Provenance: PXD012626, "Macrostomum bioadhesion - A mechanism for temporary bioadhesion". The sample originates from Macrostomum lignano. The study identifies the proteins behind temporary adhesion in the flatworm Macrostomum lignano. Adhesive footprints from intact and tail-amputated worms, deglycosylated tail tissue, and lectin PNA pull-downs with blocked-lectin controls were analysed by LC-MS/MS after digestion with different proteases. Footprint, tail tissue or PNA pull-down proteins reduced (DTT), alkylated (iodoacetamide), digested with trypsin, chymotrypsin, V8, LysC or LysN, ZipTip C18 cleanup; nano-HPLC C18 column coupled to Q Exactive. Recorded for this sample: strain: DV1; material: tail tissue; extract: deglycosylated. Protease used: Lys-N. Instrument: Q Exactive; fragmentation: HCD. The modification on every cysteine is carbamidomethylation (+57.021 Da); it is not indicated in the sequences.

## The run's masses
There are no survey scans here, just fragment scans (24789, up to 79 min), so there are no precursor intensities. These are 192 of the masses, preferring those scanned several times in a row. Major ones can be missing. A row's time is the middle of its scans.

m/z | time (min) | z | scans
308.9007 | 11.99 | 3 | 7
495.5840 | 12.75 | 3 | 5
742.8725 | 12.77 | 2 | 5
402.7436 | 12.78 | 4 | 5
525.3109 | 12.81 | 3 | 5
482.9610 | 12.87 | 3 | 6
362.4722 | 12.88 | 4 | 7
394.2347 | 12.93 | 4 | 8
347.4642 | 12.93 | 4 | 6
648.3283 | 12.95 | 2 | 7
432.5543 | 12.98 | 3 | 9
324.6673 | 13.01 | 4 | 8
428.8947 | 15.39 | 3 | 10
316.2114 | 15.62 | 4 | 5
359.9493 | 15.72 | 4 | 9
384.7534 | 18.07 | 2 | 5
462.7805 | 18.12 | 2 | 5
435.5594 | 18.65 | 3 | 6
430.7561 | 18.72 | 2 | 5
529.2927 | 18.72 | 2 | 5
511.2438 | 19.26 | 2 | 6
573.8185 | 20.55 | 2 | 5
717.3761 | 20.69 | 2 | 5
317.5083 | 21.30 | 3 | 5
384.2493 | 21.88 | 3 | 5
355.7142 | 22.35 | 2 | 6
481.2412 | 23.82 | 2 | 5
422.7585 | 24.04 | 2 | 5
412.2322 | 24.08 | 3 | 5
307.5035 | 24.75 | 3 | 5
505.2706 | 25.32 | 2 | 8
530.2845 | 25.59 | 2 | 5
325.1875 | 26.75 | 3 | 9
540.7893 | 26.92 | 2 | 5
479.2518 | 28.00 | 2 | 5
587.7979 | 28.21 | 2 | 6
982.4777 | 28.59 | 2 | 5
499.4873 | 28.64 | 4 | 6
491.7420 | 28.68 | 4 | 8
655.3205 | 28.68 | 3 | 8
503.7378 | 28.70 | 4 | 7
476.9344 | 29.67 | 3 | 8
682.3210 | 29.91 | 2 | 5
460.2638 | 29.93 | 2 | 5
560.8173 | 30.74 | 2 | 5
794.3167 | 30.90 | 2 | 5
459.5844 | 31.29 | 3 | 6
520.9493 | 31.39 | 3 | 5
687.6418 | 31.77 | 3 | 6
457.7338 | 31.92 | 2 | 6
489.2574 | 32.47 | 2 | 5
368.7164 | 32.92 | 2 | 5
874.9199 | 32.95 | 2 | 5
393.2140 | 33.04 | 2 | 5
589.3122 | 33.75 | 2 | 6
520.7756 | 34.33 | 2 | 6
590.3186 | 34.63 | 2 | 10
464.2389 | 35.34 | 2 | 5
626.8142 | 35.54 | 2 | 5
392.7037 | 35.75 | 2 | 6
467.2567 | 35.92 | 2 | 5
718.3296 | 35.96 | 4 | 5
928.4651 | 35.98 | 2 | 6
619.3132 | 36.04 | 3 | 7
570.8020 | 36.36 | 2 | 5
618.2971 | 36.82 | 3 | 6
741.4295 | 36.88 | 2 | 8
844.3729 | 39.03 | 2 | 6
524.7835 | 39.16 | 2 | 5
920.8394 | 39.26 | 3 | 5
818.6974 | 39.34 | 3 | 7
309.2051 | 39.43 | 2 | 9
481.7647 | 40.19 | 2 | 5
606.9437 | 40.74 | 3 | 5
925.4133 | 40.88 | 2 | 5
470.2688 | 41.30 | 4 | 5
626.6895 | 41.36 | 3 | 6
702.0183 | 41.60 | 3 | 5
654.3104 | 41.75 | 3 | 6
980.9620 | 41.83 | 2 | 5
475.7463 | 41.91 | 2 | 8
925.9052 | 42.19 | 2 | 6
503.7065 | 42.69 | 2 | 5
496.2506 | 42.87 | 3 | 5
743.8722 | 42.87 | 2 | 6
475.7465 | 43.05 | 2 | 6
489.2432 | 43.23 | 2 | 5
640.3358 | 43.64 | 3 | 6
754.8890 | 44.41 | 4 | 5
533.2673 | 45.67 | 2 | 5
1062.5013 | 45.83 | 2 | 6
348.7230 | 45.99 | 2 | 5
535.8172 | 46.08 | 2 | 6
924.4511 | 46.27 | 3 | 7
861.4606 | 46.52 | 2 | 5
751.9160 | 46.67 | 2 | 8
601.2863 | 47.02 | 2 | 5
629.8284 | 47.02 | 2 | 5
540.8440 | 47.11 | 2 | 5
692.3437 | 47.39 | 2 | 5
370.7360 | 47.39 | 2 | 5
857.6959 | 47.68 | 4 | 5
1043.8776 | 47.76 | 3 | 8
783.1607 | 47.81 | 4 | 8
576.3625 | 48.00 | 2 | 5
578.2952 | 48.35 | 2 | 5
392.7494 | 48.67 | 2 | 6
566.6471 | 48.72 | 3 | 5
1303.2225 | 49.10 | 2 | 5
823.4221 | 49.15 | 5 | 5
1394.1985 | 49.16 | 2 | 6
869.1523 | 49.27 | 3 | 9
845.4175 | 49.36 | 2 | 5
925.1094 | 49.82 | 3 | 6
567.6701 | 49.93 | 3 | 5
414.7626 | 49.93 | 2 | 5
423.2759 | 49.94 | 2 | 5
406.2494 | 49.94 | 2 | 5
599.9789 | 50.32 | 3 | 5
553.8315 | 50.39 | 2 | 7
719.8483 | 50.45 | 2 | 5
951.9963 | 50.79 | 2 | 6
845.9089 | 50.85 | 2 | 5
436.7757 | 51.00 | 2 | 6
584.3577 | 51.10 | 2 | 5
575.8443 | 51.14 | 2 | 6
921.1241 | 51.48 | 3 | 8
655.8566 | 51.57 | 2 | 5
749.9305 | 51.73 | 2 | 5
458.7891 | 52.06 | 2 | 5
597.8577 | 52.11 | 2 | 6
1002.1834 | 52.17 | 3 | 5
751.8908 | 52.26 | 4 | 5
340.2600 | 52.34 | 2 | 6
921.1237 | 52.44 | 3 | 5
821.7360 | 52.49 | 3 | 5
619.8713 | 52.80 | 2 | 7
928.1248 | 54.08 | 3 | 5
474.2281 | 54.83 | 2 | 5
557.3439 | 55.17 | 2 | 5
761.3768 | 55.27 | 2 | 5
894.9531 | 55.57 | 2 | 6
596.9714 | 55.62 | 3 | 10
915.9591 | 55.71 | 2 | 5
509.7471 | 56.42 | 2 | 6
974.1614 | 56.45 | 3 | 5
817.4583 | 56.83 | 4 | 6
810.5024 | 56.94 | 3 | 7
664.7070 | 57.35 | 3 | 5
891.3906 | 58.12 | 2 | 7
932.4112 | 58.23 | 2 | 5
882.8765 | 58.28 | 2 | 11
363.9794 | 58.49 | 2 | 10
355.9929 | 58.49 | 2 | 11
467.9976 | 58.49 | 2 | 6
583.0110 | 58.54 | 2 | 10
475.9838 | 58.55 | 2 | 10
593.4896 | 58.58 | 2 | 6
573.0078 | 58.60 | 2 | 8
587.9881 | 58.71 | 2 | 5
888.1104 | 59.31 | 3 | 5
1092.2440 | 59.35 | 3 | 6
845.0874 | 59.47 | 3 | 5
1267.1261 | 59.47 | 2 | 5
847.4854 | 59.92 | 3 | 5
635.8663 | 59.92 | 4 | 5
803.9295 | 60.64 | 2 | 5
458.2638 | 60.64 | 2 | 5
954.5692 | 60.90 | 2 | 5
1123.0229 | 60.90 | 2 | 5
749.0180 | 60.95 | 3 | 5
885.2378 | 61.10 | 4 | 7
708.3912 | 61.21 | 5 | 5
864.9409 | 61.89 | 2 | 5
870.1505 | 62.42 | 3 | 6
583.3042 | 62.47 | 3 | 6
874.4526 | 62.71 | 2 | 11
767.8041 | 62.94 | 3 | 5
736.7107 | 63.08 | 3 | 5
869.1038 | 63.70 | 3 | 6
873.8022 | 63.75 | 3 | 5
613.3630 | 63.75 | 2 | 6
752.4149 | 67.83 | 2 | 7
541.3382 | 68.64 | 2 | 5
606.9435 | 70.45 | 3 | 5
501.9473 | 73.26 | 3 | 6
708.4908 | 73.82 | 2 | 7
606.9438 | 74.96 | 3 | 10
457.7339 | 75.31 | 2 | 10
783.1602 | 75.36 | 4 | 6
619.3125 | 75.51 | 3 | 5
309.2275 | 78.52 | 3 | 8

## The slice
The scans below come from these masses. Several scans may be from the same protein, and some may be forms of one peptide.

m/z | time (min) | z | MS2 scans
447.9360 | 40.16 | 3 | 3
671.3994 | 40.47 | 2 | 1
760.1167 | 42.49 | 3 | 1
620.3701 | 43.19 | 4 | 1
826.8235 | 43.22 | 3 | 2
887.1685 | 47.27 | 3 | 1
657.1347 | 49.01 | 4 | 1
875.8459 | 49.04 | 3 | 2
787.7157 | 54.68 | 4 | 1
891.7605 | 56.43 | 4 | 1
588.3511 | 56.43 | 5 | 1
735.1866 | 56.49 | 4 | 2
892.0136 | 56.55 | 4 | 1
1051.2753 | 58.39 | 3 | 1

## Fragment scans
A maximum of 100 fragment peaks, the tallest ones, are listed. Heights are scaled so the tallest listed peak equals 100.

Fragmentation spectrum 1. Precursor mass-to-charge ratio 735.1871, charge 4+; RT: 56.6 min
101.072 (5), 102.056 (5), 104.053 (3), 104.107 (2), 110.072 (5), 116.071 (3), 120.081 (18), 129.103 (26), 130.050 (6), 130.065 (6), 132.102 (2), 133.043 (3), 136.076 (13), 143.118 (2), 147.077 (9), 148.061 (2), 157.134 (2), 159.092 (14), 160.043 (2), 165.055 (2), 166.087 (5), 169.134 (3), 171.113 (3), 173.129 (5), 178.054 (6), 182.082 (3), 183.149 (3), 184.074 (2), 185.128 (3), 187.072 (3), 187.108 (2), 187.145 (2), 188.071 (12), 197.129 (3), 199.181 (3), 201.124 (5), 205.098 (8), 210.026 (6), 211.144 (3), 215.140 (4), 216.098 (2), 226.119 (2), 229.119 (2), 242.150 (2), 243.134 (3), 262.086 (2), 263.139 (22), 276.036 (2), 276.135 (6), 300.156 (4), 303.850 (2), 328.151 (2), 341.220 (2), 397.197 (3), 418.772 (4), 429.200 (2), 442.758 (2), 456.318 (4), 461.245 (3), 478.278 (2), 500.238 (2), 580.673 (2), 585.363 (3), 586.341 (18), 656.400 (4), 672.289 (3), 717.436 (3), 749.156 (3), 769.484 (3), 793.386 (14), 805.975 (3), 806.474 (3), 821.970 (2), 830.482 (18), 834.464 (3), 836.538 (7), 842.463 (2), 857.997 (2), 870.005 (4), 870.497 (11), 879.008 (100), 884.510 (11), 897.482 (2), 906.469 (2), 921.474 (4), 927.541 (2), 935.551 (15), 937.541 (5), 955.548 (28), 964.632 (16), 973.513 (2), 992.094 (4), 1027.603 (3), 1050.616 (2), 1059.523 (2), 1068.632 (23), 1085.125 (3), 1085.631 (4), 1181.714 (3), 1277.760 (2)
Peak assignments:
147.077  y1
836.538  y7
418.772  y7++
964.632  y8
1277.760  y11
717.436  y12++
830.482  y14++
879.008  y15++
586.341  y15+++
935.551  y16++
992.094  y17++
1027.603  y18++
1085.125  y19++
456.318  b4
585.363  b5
656.400  b6
769.484  b7
884.510  b8
442.758  b8++
955.548  b9
478.278  b9++
1068.632  b10
1181.714  b11
130.050  y1-NH3
242.150  y2-H2O
243.134  y2-NH3
870.005  y15-H2O++
937.541  b9-H2O
1050.616  b10-H2O
157.134  int(AL-CO)
183.149  int(IP-CO)
185.128  int(AL)
187.072  int(DA)
187.145  int(TL-CO)
197.129  int(TL-H2O)
201.124  int(LD-CO)
211.144  int(IP)
215.140  int(TL)
229.119  int(LD)
300.156  int(ALD)
429.200  int(EALD)
101.072  immonium Q
102.056  immonium E
1085.631  y19++ isotope
Sequence: KTLIEALDAIIPPERPTDKPLRLPLQ
Assignment confidence: confident, 99%

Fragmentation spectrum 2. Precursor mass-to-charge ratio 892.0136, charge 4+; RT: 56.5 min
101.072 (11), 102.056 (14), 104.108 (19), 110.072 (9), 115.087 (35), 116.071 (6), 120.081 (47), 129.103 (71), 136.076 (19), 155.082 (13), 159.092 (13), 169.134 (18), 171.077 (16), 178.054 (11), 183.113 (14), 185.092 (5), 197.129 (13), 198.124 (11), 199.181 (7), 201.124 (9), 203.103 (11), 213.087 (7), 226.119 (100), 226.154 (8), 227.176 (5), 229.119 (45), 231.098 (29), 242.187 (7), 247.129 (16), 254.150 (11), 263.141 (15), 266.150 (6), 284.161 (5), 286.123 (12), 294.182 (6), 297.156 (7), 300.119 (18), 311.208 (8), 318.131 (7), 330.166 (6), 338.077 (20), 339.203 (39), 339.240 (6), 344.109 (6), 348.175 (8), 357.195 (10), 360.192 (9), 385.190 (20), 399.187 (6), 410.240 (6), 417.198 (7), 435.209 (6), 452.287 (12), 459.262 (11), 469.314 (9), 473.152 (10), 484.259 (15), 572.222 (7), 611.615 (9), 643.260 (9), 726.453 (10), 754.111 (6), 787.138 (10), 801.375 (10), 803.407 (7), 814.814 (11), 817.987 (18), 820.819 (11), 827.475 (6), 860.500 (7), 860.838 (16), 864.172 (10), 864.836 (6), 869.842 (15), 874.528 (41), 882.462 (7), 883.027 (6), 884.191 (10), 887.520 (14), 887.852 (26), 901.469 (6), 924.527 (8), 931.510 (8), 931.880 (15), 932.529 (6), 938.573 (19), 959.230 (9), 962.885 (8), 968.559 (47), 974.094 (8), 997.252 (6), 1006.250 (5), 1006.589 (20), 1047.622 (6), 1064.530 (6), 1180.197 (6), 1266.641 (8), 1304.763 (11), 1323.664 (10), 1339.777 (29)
Peak assignments:
247.129  y2
348.175  y3
435.209  y4
242.187  b2
469.314  b5
726.453  b8
817.987  b17++
874.528  b18++
938.573  b19++
754.111  b23+++
1180.197  b24++
787.138  b24+++
820.819  b25+++
869.842  b26+++
1339.777  b27++
968.559  b29+++
1006.250  b30+++
229.119  y2-H2O
330.166  y3-H2O
417.198  y4-H2O
339.203  b4-NH3
452.287  b5-NH3
226.154  b5-H2O++
254.150  int(PVG)
286.123  int(PGM)
297.156  int(APQ)
300.119  int(STE-H2O)
318.131  int(STE)
339.240  int(LKP)
385.190  int(PGMV)
410.240  int(APQI)
484.259  int(PGMVV)
101.072  immonium Q
102.056  immonium E
120.081  immonium F
1006.589  b30+++ isotope
Sequence: KIGGIGTVPVGRVETGILKPGMVVTFAPQILSTEV selected as M+1
Assignment confidence: fairly confident, 90%

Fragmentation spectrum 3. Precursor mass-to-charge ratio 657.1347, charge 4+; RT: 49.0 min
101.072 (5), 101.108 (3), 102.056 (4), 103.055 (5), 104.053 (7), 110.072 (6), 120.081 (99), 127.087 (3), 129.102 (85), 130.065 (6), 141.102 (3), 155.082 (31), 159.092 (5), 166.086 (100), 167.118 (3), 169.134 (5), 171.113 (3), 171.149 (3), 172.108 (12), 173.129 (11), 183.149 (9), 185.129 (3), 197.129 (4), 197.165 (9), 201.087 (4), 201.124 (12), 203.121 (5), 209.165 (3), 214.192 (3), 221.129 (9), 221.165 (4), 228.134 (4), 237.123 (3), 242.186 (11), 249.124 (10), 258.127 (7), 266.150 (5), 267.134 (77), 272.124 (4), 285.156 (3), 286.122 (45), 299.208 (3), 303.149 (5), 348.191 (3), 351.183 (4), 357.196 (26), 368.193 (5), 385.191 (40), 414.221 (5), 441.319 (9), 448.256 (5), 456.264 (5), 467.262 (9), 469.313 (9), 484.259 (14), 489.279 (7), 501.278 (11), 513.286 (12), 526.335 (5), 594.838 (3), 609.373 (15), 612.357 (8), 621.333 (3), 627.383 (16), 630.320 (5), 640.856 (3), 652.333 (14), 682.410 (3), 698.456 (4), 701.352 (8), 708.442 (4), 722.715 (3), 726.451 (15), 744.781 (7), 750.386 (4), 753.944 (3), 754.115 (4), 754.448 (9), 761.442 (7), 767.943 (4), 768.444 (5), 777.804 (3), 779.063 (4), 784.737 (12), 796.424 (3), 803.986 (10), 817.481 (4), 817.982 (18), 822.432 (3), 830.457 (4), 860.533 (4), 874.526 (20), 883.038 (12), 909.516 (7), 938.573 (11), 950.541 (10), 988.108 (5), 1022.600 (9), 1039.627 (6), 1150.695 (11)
Peak assignments:
166.086  y1
267.134  y2
750.386  y7
950.541  y18++
242.186  b2
299.208  b3
469.313  b5
526.335  b6
627.383  b7
726.451  b8
682.410  b14++
761.442  b16++
817.982  b17++
874.526  b18++
938.573  b19++
754.115  b23+++
249.124  y2-H2O
348.191  y3-H2O
141.102  b3-H2O++
609.373  b7-H2O
708.442  b8-H2O
101.108  a1
214.192  a2
441.319  a5
698.456  a8
127.087  int(PG-CO)
155.082  int(PG)
169.134  int(VP-CO)
171.113  int(IG)
173.129  int(TV-CO)
197.129  int(VP)
201.124  int(TV)
228.134  int(IGG)
285.156  int(GGIG)
286.122  int(PGM)
385.191  int(PGMV)
414.221  int(KPGM)
484.259  int(PGMVV)
102.056  immonium E
104.053  immonium M
120.081  immonium F
754.448  b23+++ isotope
Sequence: KIGGIGTVPVGRVETGILKPGMVVTF
Assignment confidence: confident, 99%

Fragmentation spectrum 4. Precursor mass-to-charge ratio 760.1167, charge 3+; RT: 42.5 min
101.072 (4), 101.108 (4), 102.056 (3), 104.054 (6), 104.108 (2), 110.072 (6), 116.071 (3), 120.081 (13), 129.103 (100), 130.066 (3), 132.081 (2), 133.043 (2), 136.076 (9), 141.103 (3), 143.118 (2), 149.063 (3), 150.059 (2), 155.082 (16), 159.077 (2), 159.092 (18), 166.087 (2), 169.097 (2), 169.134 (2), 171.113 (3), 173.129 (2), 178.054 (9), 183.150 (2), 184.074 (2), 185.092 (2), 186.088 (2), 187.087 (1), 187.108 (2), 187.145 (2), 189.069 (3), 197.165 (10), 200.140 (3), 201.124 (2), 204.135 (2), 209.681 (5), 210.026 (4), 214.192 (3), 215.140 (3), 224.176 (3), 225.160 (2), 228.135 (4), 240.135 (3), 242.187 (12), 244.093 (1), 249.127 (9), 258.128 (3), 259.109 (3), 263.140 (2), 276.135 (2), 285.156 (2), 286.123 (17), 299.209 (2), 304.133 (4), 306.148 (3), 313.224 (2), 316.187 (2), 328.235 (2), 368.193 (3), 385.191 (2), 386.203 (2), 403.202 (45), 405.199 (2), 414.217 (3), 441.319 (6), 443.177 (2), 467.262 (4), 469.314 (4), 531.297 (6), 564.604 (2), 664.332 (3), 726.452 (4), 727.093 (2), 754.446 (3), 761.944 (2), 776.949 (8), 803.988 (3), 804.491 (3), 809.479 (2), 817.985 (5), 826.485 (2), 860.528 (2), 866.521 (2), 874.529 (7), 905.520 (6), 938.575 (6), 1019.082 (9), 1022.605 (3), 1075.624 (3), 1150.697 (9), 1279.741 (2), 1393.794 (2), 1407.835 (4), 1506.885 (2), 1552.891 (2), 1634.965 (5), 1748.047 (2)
Relative to scan 3, this peptide measures about 347.18 Da lighter. The peaks in common include that scan's b2, b3, b5, b8, b17++, b18++ and b19++. Shifted by that mass, divided by the ion's charge: that scan's y7 to 403.202 (y4 here), y18++ to 776.949 (y15++ here).
Peak assignments:
249.127  y2
306.148  y3
403.202  y4
531.297  y5
1552.891  y15
776.949  y15++
826.485  y16++
905.520  y18++
1019.082  y21++
1075.624  y22++
242.187  b2
299.209  b3
469.314  b5
726.452  b8
1634.965  b17
817.985  b17++
1748.047  b18
874.529  b18++
938.575  b19++
385.191  y4-H2O
224.176  b2-H2O
225.160  b2-NH3
141.103  b3-H2O++
101.108  a1
214.192  a2
441.319  a5
754.446  precursor-NH3+++
228.135  int(IGG)
285.156  int(GGIG)
286.123  int(PGM)
414.217  int(KPGM)
102.056  immonium E
104.054  immonium M
Sequence: KIGGIGTVPVGRVETGILKPGMV
Assignment confidence: confident, 99%

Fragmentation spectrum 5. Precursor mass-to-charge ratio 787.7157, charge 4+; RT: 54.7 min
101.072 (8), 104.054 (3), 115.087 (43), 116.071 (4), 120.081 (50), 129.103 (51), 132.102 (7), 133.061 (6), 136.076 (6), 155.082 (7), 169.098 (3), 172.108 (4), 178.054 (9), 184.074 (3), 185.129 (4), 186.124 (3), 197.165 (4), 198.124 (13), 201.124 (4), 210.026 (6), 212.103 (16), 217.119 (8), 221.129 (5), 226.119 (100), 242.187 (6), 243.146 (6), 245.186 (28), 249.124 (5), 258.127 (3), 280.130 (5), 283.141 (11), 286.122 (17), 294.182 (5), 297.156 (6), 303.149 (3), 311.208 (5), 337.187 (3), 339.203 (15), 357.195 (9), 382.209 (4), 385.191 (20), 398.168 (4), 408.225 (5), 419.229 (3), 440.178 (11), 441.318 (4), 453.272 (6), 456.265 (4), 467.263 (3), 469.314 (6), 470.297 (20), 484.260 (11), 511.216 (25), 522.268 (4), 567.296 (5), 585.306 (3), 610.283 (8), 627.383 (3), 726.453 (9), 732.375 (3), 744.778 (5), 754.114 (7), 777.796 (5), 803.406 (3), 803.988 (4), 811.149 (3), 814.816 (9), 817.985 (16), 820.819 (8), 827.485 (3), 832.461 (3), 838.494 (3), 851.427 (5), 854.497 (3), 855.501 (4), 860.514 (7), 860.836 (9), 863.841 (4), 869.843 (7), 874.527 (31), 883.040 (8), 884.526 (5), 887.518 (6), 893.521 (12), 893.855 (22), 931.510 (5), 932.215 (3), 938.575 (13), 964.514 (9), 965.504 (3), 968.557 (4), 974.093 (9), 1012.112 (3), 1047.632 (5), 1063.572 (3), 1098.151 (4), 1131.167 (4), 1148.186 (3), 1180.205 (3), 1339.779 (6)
Compared with scan 3, the neutral mass is about 522.32 Da heavier. Shared peaks include scan 3's b2, b5, b7, b8, b17++, b18++, b19++ and b23+++.
Peak assignments:
132.102  y1
245.186  y2
470.297  y4
893.855  y26+++
242.187  b2
469.314  b5
627.383  b7
726.453  b8
817.985  b17++
874.527  b18++
938.575  b19++
754.114  b23+++
1180.205  b24++
820.819  b25+++
869.843  b26+++
1339.779  b27++
893.521  b27+++
968.557  b29+++
453.272  y4-NH3
339.203  b4-NH3
441.318  a5
286.122  int(PGM)
297.156  int(APQ)
385.191  int(PGMV)
419.229  int(VTFA)
484.260  int(PGMVV)
585.306  int(PGMVVT)
101.072  immonium Q
104.054  immonium M
120.081  immonium F
Sequence: KIGGIGTVPVGRVETGILKPGMVVTFAPQIL
Assignment confidence: fairly confident, 90%

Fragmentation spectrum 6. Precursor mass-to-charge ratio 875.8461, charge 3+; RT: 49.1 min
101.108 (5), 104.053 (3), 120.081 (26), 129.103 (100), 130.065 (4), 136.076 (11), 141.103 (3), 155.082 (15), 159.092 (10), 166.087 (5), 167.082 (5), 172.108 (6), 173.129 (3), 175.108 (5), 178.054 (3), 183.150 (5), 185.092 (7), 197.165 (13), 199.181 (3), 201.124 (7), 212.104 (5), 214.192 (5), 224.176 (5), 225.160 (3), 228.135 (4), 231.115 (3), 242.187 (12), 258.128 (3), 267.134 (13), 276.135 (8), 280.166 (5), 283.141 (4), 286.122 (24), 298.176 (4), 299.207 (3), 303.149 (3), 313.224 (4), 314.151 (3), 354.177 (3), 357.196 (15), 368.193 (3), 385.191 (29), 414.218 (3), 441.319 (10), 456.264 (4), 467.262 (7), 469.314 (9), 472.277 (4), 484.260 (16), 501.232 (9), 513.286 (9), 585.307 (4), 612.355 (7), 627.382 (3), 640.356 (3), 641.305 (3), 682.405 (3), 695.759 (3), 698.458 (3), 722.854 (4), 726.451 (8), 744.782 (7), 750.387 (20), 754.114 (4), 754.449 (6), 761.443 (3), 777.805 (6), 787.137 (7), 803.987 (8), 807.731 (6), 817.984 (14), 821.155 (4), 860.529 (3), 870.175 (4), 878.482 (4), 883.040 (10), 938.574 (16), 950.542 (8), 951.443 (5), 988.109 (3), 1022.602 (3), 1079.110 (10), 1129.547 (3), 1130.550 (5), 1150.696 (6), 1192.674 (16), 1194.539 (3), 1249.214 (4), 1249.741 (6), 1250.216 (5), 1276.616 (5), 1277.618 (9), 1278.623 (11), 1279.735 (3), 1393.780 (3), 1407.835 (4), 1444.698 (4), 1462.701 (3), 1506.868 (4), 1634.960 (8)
Same neutral mass as scan 3, at another charge and at about the same time. Recurring here: scan 3's b14++, b16++, b17++, b19++, y1, y2, y7 and y18++.
Peak assignments:
166.087  y1
267.134  y2
750.387  y7
878.482  y8
950.542  y18++
1079.110  y21++
1192.674  y24++
1249.214  y25++
242.187  b2
299.207  b3
469.314  b5
627.382  b7
726.451  b8
682.405  b14++
761.443  b16++
1634.960  b17
817.984  b17++
938.574  b19++
224.176  b2-H2O
225.160  b2-NH3
141.103  b3-H2O++
101.108  a1
214.192  a2
441.319  a5
698.458  a8
870.175  precursor-NH3+++
228.135  int(IGG)
280.166  int(TVP-H2O)
286.122  int(PGM)
298.176  int(TVP)
385.191  int(PGMV)
414.218  int(KPGM)
484.260  int(PGMVV)
585.307  int(PGMVVT)
104.053  immonium M
120.081  immonium F
Sequence: KIGGIGTVPVGRVETGILKPGMVVTF
Assignment confidence: confident, 99%

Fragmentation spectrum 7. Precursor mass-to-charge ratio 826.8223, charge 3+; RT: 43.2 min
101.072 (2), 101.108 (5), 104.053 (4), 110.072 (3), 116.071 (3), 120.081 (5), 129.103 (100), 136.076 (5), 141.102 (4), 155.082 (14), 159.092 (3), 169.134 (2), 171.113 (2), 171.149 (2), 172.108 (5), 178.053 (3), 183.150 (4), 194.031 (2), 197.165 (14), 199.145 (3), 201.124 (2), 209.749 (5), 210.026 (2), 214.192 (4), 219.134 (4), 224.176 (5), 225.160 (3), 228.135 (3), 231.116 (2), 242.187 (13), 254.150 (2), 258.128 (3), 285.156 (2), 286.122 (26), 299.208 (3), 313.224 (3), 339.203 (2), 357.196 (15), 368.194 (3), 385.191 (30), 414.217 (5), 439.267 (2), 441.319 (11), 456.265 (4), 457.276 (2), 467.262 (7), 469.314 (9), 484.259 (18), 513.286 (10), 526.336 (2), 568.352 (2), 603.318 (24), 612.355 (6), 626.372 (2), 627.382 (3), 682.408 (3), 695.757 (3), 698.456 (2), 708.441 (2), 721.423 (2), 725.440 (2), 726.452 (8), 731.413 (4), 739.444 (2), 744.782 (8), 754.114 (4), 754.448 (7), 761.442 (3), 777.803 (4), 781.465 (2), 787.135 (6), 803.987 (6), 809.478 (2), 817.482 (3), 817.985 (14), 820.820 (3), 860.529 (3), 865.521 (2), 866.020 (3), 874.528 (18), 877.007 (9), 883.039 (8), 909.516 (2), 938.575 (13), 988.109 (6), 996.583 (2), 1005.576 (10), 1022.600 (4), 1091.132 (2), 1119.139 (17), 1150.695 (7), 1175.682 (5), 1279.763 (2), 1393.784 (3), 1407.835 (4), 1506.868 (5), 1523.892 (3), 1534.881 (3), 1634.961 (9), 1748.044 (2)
Compared with scan 3, the neutral mass is about 147.06 Da lighter. Shared peaks include that scan's b6, b7, b8, b14++, b16++, b17++, b18++ and b19++. Moved by the same mass, divided by the ion's charge: that scan's y7 to 603.318 (y6 here), y18++ to 877.007 (y17++ here).
Peak assignments:
219.134  y2
603.318  y6
731.413  y7
877.007  y17++
1005.576  y20++
1119.139  y23++
1175.682  y24++
242.187  b2
299.208  b3
469.314  b5
526.336  b6
627.382  b7
726.452  b8
568.352  b12++
682.408  b14++
761.442  b16++
1634.961  b17
817.985  b17++
1748.044  b18
874.528  b18++
938.575  b19++
201.124  y2-H2O
996.583  y10-H2O
224.176  b2-H2O
225.160  b2-NH3
141.102  b3-H2O++
339.203  b4-NH3
708.441  b8-H2O
809.478  b17-NH3++
865.521  b18-H2O++
866.020  b18-NH3++
101.108  a1
214.192  a2
441.319  a5
698.456  a8
820.820  precursor-H2O+++
228.135  int(IGG)
254.150  int(PVG)
285.156  int(GGIG)
286.122  int(PGM)
385.191  int(PGMV)
414.217  int(KPGM)
484.259  int(PGMVV)
104.053  immonium M
Sequence: KIGGIGTVPVGRVETGILKPGMVVT
Assignment confidence: confident, 99%

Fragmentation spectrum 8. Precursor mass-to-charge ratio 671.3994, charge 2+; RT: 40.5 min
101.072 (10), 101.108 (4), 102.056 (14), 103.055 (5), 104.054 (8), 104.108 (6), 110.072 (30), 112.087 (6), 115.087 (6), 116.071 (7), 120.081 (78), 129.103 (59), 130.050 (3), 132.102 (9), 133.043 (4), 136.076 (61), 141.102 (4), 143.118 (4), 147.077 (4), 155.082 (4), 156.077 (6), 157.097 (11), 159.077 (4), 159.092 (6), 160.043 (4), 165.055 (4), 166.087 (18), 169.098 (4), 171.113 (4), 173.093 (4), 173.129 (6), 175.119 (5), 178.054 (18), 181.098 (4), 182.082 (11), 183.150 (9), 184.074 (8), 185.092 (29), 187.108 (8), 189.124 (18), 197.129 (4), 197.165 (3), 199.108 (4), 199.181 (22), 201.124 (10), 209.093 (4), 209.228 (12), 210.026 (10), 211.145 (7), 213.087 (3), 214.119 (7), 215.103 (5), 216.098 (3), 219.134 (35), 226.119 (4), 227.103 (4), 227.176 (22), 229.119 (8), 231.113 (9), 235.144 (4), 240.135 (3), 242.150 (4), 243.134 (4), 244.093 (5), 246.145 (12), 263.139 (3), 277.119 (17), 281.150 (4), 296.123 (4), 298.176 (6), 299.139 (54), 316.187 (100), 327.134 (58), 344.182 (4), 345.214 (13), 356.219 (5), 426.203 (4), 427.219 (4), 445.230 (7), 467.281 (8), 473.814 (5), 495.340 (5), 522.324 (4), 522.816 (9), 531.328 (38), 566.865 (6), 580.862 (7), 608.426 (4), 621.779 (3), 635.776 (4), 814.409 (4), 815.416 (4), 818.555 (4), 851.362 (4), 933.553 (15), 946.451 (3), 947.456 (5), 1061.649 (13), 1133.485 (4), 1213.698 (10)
Peak assignments:
182.082  y1
281.150  y2
1213.698  y10
495.340  b4
608.426  b5
818.555  b7
473.814  b8++
1061.649  b9
531.328  b9++
580.862  b10++
263.139  y2-H2O
522.324  b9-H2O++
522.816  b9-NH3++
101.108  a1
101.072  immonium Q
112.087  immonium R-NH3
136.076  immonium Y
Sequence: KPLRLPLQDVY
Assignment confidence: confident, 99%

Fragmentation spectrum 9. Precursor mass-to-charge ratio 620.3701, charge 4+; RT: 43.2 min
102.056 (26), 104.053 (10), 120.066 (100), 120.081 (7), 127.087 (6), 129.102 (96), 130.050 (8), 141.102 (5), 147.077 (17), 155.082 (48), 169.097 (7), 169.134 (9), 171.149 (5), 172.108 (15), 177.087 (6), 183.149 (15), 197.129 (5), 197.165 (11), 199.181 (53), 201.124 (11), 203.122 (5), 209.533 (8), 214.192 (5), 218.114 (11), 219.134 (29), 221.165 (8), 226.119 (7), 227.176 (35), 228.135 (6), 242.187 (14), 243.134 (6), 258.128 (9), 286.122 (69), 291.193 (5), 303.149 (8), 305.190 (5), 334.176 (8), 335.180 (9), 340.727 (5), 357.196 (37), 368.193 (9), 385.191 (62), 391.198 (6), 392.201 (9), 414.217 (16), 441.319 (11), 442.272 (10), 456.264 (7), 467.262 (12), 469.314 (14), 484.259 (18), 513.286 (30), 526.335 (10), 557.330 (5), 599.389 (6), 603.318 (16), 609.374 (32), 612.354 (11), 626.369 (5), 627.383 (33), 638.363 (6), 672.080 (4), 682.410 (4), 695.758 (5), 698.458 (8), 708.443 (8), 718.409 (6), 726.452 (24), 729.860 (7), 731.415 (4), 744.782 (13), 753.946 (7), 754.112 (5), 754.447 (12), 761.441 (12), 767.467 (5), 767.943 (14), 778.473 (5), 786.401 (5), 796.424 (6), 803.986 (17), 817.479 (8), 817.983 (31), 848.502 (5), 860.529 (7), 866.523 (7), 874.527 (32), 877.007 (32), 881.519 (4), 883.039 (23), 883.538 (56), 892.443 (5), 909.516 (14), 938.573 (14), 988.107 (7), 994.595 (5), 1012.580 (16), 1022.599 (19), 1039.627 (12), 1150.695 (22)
The same neutral mass as scan 7, in a different charge state and at about the same time. Shared peaks include scan 7's b16++, b17++, b18++, b19++, y2, y6, y7 and y17++.
Peak assignments:
120.066  y1
219.134  y2
603.318  y6
731.415  y7
877.007  y17++
242.187  b2
469.314  b5
526.335  b6
627.383  b7
726.452  b8
682.410  b14++
761.441  b16++
817.983  b17++
874.527  b18++
938.573  b19++
754.112  b23+++
102.056  y1-H2O
201.124  y2-H2O
141.102  b3-H2O++
609.374  b7-H2O
305.190  b7-H2O++
708.443  b8-H2O
214.192  a2
441.319  a5
599.389  a7
698.458  a8
228.135  int(IGG)
286.122  int(PGM)
385.191  int(PGMV)
414.217  int(KPGM)
484.259  int(PGMVV)
638.363  int(PVGRVE)
104.053  immonium M
754.447  b23+++ isotope
Sequence: KIGGIGTVPVGRVETGILKPGMVVT
Assignment confidence: confident, 99%

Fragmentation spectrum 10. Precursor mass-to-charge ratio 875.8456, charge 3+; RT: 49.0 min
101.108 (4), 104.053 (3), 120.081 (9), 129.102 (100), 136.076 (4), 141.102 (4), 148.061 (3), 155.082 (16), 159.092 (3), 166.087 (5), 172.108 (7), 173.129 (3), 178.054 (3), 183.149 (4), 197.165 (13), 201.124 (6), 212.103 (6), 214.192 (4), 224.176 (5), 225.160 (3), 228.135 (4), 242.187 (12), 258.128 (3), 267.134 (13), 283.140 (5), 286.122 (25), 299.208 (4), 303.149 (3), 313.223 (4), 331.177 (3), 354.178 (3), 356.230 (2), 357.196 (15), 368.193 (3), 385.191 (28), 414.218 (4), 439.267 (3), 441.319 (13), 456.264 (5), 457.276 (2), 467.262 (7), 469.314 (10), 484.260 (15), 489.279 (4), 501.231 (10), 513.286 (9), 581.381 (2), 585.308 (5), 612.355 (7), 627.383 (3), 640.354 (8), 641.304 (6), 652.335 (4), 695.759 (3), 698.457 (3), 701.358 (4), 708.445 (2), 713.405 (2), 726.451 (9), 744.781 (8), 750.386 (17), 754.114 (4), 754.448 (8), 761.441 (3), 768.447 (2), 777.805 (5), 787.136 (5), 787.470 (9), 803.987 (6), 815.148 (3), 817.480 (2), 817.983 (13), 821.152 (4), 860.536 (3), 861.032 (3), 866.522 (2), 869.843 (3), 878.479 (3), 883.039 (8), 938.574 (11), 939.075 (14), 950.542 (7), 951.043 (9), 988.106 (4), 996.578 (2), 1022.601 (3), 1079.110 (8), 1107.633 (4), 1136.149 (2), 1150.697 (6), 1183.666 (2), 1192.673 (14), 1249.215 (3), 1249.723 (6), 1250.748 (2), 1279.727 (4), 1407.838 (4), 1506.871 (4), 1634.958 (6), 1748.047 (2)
Same precursor as scan 6 and at about the same time. Shared peaks include scan 6's y1, y2, y7, y8, y18++, y21++, y24++ and y25++.
Peak assignments:
166.087  y1
267.134  y2
750.386  y7
878.479  y8
950.542  y18++
1079.110  y21++
1192.673  y24++
1249.215  y25++
242.187  b2
299.208  b3
356.230  b4
469.314  b5
627.383  b7
726.451  b8
761.441  b16++
1634.958  b17
817.983  b17++
1748.047  b18
938.574  b19++
1183.666  y24-H2O++
224.176  b2-H2O
225.160  b2-NH3
141.102  b3-H2O++
708.445  b8-H2O
101.108  a1
214.192  a2
441.319  a5
698.457  a8
869.843  precursor-H2O+++
228.135  int(IGG)
286.122  int(PGM)
385.191  int(PGMV)
414.218  int(KPGM)
484.260  int(PGMVV)
585.308  int(PGMVVT)
104.053  immonium M
120.081  immonium F
939.075  b19++ isotope
951.043  y18++ isotope
1249.723  y25++ isotope
Sequence: KIGGIGTVPVGRVETGILKPGMVVTF
Assignment confidence: confident, 99%

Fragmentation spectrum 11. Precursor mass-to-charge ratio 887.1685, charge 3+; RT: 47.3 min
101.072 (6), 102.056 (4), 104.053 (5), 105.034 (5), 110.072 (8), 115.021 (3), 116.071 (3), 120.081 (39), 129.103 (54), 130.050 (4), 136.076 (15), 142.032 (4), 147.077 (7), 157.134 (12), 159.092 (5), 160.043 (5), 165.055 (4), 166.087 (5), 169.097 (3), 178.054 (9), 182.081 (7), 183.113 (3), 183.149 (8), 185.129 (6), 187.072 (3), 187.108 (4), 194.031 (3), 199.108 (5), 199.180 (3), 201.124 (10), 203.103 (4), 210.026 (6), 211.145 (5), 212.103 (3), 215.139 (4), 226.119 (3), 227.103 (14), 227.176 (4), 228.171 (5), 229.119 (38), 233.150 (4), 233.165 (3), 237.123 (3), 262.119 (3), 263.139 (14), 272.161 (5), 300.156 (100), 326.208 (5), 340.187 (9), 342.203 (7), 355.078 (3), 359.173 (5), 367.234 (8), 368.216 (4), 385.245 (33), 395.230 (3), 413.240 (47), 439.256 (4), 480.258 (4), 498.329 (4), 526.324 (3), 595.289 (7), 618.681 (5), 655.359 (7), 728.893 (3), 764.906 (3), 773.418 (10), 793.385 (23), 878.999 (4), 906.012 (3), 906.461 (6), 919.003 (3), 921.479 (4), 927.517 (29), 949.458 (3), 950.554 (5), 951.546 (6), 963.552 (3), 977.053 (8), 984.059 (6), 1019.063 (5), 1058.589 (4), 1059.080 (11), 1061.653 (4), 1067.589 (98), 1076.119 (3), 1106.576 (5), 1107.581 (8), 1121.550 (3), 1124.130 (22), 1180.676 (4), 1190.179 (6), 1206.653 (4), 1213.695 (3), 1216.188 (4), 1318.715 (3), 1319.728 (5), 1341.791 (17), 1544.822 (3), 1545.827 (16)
Against scan 8, this peptide measures about 1317.70 Da heavier. Shared peaks include scan 8's y1 and y10. Shifted by that mass, divided by the ion's charge: scan 8's b9++ to 1190.179 (b21++ here).
Peak assignments:
182.081  y1
1213.695  y10
1341.791  y11
906.012  y15++
1019.063  y17++
1067.589  y18++
1124.130  y19++
1180.676  y20++
1216.188  y21++
229.119  b2
300.156  b3
413.240  b4
526.324  b5
1190.179  b21++
263.139  y2-H2O
1058.589  y18-H2O++
1059.080  y18-NH3++
395.230  b4-H2O
201.124  a2
272.161  a3
385.245  a4
498.329  a5
157.134  int(AI-CO)
183.149  int(IP-CO)
185.129  int(AI)
187.072  int(DA)
199.108  int(PT)
199.180  int(II-CO)
211.145  int(IP)
227.103  int(PE)
227.176  int(II)
480.258  int(PPER)
101.072  immonium Q
102.056  immonium E
136.076  immonium Y
Sequence: LDAIIPPERPTDKPLRLPLQDVY
Assignment confidence: confident, 99%

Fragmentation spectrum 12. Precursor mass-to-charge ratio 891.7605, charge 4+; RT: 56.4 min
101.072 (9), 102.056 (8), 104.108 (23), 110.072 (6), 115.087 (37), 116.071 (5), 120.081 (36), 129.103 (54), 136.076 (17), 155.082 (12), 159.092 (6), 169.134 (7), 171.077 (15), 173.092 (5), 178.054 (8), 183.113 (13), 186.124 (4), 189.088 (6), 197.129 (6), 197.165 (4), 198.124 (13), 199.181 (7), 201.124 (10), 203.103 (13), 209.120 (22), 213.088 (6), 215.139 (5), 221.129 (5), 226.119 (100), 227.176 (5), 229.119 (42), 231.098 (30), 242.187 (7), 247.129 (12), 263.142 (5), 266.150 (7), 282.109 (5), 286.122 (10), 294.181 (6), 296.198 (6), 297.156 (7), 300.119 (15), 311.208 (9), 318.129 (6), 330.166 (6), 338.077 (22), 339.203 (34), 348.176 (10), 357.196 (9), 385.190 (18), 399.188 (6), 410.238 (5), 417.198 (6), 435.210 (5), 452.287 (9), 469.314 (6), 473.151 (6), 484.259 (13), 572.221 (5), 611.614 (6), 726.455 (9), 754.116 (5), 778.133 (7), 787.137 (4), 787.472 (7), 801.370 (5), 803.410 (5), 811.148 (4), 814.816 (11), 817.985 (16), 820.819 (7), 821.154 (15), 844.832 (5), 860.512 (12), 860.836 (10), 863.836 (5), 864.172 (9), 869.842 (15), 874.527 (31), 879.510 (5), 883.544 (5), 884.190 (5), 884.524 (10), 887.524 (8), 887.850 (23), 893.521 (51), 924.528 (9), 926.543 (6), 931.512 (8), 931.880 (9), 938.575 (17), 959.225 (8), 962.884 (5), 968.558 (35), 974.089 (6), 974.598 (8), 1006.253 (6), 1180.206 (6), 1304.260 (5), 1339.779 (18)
Compared with scan 5, this peptide measures about 416.18 Da heavier. Recurring here: that scan's b19++, b23+++, b24++, b25+++, b26+++, b27++, b27+++ and b29+++.
Peak assignments:
247.129  y2
348.176  y3
435.210  y4
242.187  b2
469.314  b5
726.455  b8
817.985  b17++
874.527  b18++
938.575  b19++
754.116  b23+++
1180.206  b24++
787.137  b24+++
820.819  b25+++
1304.260  b26++
869.842  b26+++
1339.779  b27++
893.521  b27+++
968.558  b29+++
1006.253  b30+++
229.119  y2-H2O
330.166  y3-H2O
417.198  y4-H2O
339.203  b4-NH3
452.287  b5-NH3
286.122  int(PGM)
296.198  int(VPV)
297.156  int(APQ)
300.119  int(STE-H2O)
318.129  int(STE)
385.190  int(PGMV)
410.238  int(APQI)
484.259  int(PGMVV)
101.072  immonium Q
102.056  immonium E
120.081  immonium F
787.472  b24+++ isotope
821.154  b25+++ isotope
Sequence: KIGGIGTVPVGRVETGILKPGMVVTFAPQILSTEV
Assignment confidence: fairly confident, 90%

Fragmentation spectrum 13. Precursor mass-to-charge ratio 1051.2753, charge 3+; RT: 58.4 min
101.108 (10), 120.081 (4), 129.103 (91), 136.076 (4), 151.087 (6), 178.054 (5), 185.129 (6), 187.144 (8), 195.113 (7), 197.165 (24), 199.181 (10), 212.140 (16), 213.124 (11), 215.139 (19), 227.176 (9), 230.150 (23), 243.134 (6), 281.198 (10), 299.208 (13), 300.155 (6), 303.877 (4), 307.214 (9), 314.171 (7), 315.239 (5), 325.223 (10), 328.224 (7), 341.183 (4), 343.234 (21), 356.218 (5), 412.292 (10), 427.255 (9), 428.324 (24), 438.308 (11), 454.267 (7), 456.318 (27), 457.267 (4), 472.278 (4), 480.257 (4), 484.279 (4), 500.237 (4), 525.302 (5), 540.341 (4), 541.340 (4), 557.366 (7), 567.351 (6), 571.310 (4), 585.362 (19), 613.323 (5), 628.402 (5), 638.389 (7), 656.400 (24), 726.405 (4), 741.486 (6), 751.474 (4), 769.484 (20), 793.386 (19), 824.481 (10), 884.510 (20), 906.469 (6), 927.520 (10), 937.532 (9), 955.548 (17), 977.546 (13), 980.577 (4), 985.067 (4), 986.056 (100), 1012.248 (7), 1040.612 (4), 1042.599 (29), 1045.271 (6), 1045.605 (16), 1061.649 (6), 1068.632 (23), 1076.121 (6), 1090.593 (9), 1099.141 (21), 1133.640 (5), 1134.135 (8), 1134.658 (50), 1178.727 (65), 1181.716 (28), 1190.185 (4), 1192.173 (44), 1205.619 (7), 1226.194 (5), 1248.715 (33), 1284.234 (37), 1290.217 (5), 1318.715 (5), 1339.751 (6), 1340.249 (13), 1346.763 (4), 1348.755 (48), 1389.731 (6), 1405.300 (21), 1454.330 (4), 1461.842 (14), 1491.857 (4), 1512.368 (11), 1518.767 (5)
Against scan 1, this peptide measures about 214.08 Da heavier. Shared peaks include scan 1's b4, b5, b6, b7, b8, b9, b10 and b11. Shifted by that mass, divided by the ion's charge: scan 1's y8 to 1178.727 (y10 here), y11 to 1491.857 (y13 here), y12++ to 824.481 (y14++ here), y14++ to 937.532 (y16++ here), y15++ to 986.056 (y17++ here).
Peak assignments:
571.310  y5
1178.727  y10
1491.857  y13
824.481  y14++
937.532  y16++
986.056  y17++
1042.599  y18++
1099.141  y19++
1134.658  y20++
1192.173  y21++
1248.715  y22++
1284.234  y23++
1348.755  y24++
1405.300  y25++
1461.842  y26++
1512.368  y27++
230.150  b2
343.234  b3
456.318  b4
585.362  b5
656.400  b6
769.484  b7
884.510  b8
955.548  b9
1068.632  b10
1181.716  b11
977.546  y17-NH3++
1339.751  y24-H2O++
1340.249  y24-NH3++
212.140  b2-H2O
213.124  b2-NH3
325.223  b3-H2O
438.308  b4-H2O
567.351  b5-H2O
638.389  b6-H2O
751.474  b7-H2O
1226.194  b22-NH3++
101.108  a1
315.239  a3
428.324  a4
557.366  a5
628.402  a6
741.486  a7
1045.271  precursor-H2O+++
1045.605  precursor-NH3+++
185.129  int(AL)
187.144  int(TL-CO)
195.113  int(PP)
199.181  int(LI-CO)
215.139  int(TL)
227.176  int(LI)
243.134  int(IE)
300.155  int(ALD)
314.171  int(IEA)
328.224  int(TLI)
341.183  int(DKP)
356.218  int(LIE)
427.255  int(LIEA)
454.267  int(DKPL)
457.267  int(TLIE)
480.257  int(PPER)
Sequence: KTLIEALDAIIPPERPTDKPLRLPLQDV
Assignment confidence: confident, 98%

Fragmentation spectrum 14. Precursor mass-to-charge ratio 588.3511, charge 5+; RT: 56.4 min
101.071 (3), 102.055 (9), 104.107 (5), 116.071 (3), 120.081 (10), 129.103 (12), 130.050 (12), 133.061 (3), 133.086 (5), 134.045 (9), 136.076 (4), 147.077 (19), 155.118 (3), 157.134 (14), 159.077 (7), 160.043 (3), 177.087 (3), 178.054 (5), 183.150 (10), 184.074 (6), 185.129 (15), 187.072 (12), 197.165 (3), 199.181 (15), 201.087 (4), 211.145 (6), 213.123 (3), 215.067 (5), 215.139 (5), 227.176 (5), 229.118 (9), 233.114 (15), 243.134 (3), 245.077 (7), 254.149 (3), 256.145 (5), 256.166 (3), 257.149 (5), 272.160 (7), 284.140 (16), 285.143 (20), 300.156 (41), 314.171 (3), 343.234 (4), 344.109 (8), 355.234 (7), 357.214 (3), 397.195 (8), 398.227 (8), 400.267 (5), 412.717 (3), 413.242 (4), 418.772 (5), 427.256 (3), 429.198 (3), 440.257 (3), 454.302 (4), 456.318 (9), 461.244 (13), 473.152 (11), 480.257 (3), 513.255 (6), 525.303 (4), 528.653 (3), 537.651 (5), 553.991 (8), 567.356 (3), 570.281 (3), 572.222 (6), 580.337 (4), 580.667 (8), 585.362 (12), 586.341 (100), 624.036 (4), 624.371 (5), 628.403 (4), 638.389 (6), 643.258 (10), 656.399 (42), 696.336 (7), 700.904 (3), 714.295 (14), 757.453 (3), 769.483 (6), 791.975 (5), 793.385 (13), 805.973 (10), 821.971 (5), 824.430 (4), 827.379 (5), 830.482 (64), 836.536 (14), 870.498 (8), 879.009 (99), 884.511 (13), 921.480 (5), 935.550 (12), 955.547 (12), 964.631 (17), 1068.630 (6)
Same neutral mass as scan 1, at another charge and at about the same time. Shared peaks include scan 1's y1, y7, y7++, y8, y14++, y15++, y15+++ and y16++.
Peak assignments:
147.077  y1
357.214  y3
836.536  y7
418.772  y7++
964.631  y8
830.482  y14++
553.991  y14+++
879.009  y15++
586.341  y15+++
935.550  y16++
624.036  y16+++
343.234  b3
456.318  b4
585.362  b5
656.399  b6
769.483  b7
884.511  b8
955.547  b9
1068.630  b10
130.050  y1-NH3
243.134  y2-NH3
213.123  b2-NH3
567.356  b5-H2O
638.389  b6-H2O
628.403  a6
157.134  int(AL-CO)
159.077  int(DA-CO)
183.150  int(IP-CO)
185.129  int(AL)
187.072  int(DA)
199.181  int(LI-CO)
201.087  int(EA)
211.145  int(IP)
215.139  int(TL)
227.176  int(LI)
229.118  int(LD)
300.156  int(ALD)
314.171  int(IEA)
413.242  int(LDAI)
427.256  int(LIEA)
429.198  int(EALD)
480.257  int(PPER)
696.336  int(PERPTD)
101.071  immonium Q
102.055  immonium E
624.371  y16+++ isotope
Sequence: KTLIEALDAIIPPERPTDKPLRLPLQ
Assignment confidence: confident, 99%

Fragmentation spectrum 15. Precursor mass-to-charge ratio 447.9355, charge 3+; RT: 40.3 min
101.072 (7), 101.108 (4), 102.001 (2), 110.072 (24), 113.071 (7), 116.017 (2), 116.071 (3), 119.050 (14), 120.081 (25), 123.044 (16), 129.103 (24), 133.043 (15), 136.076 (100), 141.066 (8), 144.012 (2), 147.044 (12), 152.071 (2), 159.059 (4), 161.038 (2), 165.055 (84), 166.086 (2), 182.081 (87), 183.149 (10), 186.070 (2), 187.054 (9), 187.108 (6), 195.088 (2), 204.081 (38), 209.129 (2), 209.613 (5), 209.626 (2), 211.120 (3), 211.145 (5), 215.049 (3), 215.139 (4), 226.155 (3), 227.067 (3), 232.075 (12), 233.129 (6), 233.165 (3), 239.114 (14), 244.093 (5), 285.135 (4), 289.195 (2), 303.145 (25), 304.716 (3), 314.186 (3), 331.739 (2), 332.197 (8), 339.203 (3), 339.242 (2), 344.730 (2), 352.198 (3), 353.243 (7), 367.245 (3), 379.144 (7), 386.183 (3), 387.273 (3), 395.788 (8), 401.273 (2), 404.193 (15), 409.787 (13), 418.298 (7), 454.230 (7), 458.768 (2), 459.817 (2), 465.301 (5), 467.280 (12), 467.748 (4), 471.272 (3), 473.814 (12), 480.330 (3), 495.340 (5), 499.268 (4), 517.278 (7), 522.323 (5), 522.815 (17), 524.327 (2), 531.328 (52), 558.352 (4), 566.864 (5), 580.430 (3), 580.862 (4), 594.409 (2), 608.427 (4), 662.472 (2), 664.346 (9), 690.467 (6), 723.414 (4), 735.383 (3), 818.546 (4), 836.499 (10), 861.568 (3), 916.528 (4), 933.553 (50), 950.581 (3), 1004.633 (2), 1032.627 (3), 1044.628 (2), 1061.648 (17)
The same neutral mass as scan 8, at another charge and at about the same time. The peaks in common include that scan's b4, b5, b8++, b9, b9++, b10++ and y1.
Peak assignments:
182.081  y1
226.155  b2
339.242  b3
495.340  b4
608.427  b5
304.716  b5++
353.243  b6++
409.787  b7++
473.814  b8++
1061.648  b9
531.328  b9++
580.862  b10++
209.129  b2-NH3
344.730  b6-NH3++
401.273  b7-NH3++
465.301  b8-NH3++
1044.628  b9-NH3
522.323  b9-H2O++
522.815  b9-NH3++
101.108  a1
580.430  a5
339.203  int(PLQ)
367.245  int(PLR)
454.230  int(PLQD)
480.330  int(PLRL)
690.467  int(PLRLPL)
101.072  immonium Q
136.076  immonium Y
Sequence: KPLRLPLQDVY
Assignment confidence: confident, 99%

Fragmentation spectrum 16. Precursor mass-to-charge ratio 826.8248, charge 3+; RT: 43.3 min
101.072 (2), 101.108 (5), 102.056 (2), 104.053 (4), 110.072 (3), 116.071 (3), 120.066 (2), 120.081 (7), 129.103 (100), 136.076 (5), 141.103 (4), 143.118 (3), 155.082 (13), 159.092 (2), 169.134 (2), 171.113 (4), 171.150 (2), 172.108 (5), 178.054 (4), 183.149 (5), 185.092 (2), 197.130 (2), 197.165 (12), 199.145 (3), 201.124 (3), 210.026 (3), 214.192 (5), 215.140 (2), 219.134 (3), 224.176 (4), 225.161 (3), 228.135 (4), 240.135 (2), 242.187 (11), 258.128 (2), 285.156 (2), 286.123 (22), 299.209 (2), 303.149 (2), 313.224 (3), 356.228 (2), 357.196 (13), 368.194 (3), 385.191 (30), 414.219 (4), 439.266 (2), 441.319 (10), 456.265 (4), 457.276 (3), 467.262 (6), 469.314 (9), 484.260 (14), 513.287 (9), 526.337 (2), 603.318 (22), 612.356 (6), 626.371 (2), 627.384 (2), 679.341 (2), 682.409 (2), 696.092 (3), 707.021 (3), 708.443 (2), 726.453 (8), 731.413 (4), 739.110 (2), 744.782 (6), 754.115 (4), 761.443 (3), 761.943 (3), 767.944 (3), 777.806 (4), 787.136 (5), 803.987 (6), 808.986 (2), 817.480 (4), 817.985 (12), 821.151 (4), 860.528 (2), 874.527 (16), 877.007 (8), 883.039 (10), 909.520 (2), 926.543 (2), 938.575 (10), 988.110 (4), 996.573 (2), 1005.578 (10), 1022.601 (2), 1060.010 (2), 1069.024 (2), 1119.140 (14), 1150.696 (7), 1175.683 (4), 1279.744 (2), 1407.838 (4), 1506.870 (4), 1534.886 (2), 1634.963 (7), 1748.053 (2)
Same neutral mass as scan 9, at another charge and at about the same time. Shared peaks include scan 9's b17++, b18++, b19++, y1, y2, y6, y7 and y17++.
Peak assignments:
120.066  y1
219.134  y2
603.318  y6
731.413  y7
877.007  y17++
926.543  y18++
1005.578  y20++
1119.140  y23++
1175.683  y24++
242.187  b2
299.209  b3
356.228  b4
469.314  b5
526.337  b6
627.384  b7
726.453  b8
682.409  b14++
761.443  b16++
1634.963  b17
817.985  b17++
1748.053  b18
874.527  b18++
938.575  b19++
102.056  y1-H2O
201.124  y2-H2O
224.176  b2-H2O
225.161  b2-NH3
141.103  b3-H2O++
708.443  b8-H2O
808.986  b17-H2O++
101.108  a1
214.192  a2
441.319  a5
821.151  precursor-NH3+++
228.135  int(IGG)
285.156  int(GGIG)
286.123  int(PGM)
385.191  int(PGMV)
414.219  int(KPGM)
484.260  int(PGMVV)
104.053  immonium M
761.943  b16++ isotope
Sequence: KIGGIGTVPVGRVETGILKPGMVVT
Assignment confidence: confident, 99%

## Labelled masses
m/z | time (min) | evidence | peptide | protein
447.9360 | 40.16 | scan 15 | KPLRLPLQDVY | Elongation factor 1-alpha (A0A1I8GGZ6)
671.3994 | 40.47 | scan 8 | KPLRLPLQDVY | Elongation factor 1-alpha (A0A1I8GGZ6)
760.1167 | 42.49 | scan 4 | KIGGIGTVPVGRVETGILKPGMV | Elongation factor 1-alpha (A0A1I8GGZ6)
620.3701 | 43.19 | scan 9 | KIGGIGTVPVGRVETGILKPGMVVT | Elongation factor 1-alpha (A0A1I8GGZ6)
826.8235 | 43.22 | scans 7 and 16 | KIGGIGTVPVGRVETGILKPGMVVT | Elongation factor 1-alpha (A0A1I8GGZ6)
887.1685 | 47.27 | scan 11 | LDAIIPPERPTDKPLRLPLQDVY | Elongation factor 1-alpha (A0A1I8GGZ6)
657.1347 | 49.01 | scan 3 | KIGGIGTVPVGRVETGILKPGMVVTF | Elongation factor 1-alpha (A0A1I8GGZ6)
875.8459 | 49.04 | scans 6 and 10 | KIGGIGTVPVGRVETGILKPGMVVTF | Elongation factor 1-alpha (A0A1I8GGZ6)
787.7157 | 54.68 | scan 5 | KIGGIGTVPVGRVETGILKPGMVVTFAPQIL | Elongation factor 1-alpha (A0A1I8GGZ6)
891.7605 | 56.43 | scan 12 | KIGGIGTVPVGRVETGILKPGMVVTFAPQILSTEV | Elongation factor 1-alpha (A0A1I8GGZ6)
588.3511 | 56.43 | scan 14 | KTLIEALDAIIPPERPTDKPLRLPLQ | Elongation factor 1-alpha (A0A1I8GGZ6)
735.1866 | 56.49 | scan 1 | KTLIEALDAIIPPERPTDKPLRLPLQ | Elongation factor 1-alpha (A0A1I8GGZ6)
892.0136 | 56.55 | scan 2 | KIGGIGTVPVGRVETGILKPGMVVTFAPQILSTEV selected as M+1 | Elongation factor 1-alpha (A0A1I8GGZ6)
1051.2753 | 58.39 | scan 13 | KTLIEALDAIIPPERPTDKPLRLPLQDV | Elongation factor 1-alpha (A0A1I8GGZ6)

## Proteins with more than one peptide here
- Scans 1, 2, 3, 4, 5, 6, 7, 8, 9, 10, 11, 12, 13, 14, 15 and 16: 9 peptides of Elongation factor 1-alpha (A0A1I8GGZ6). These scans cover residues 233-296 of its 961 residues.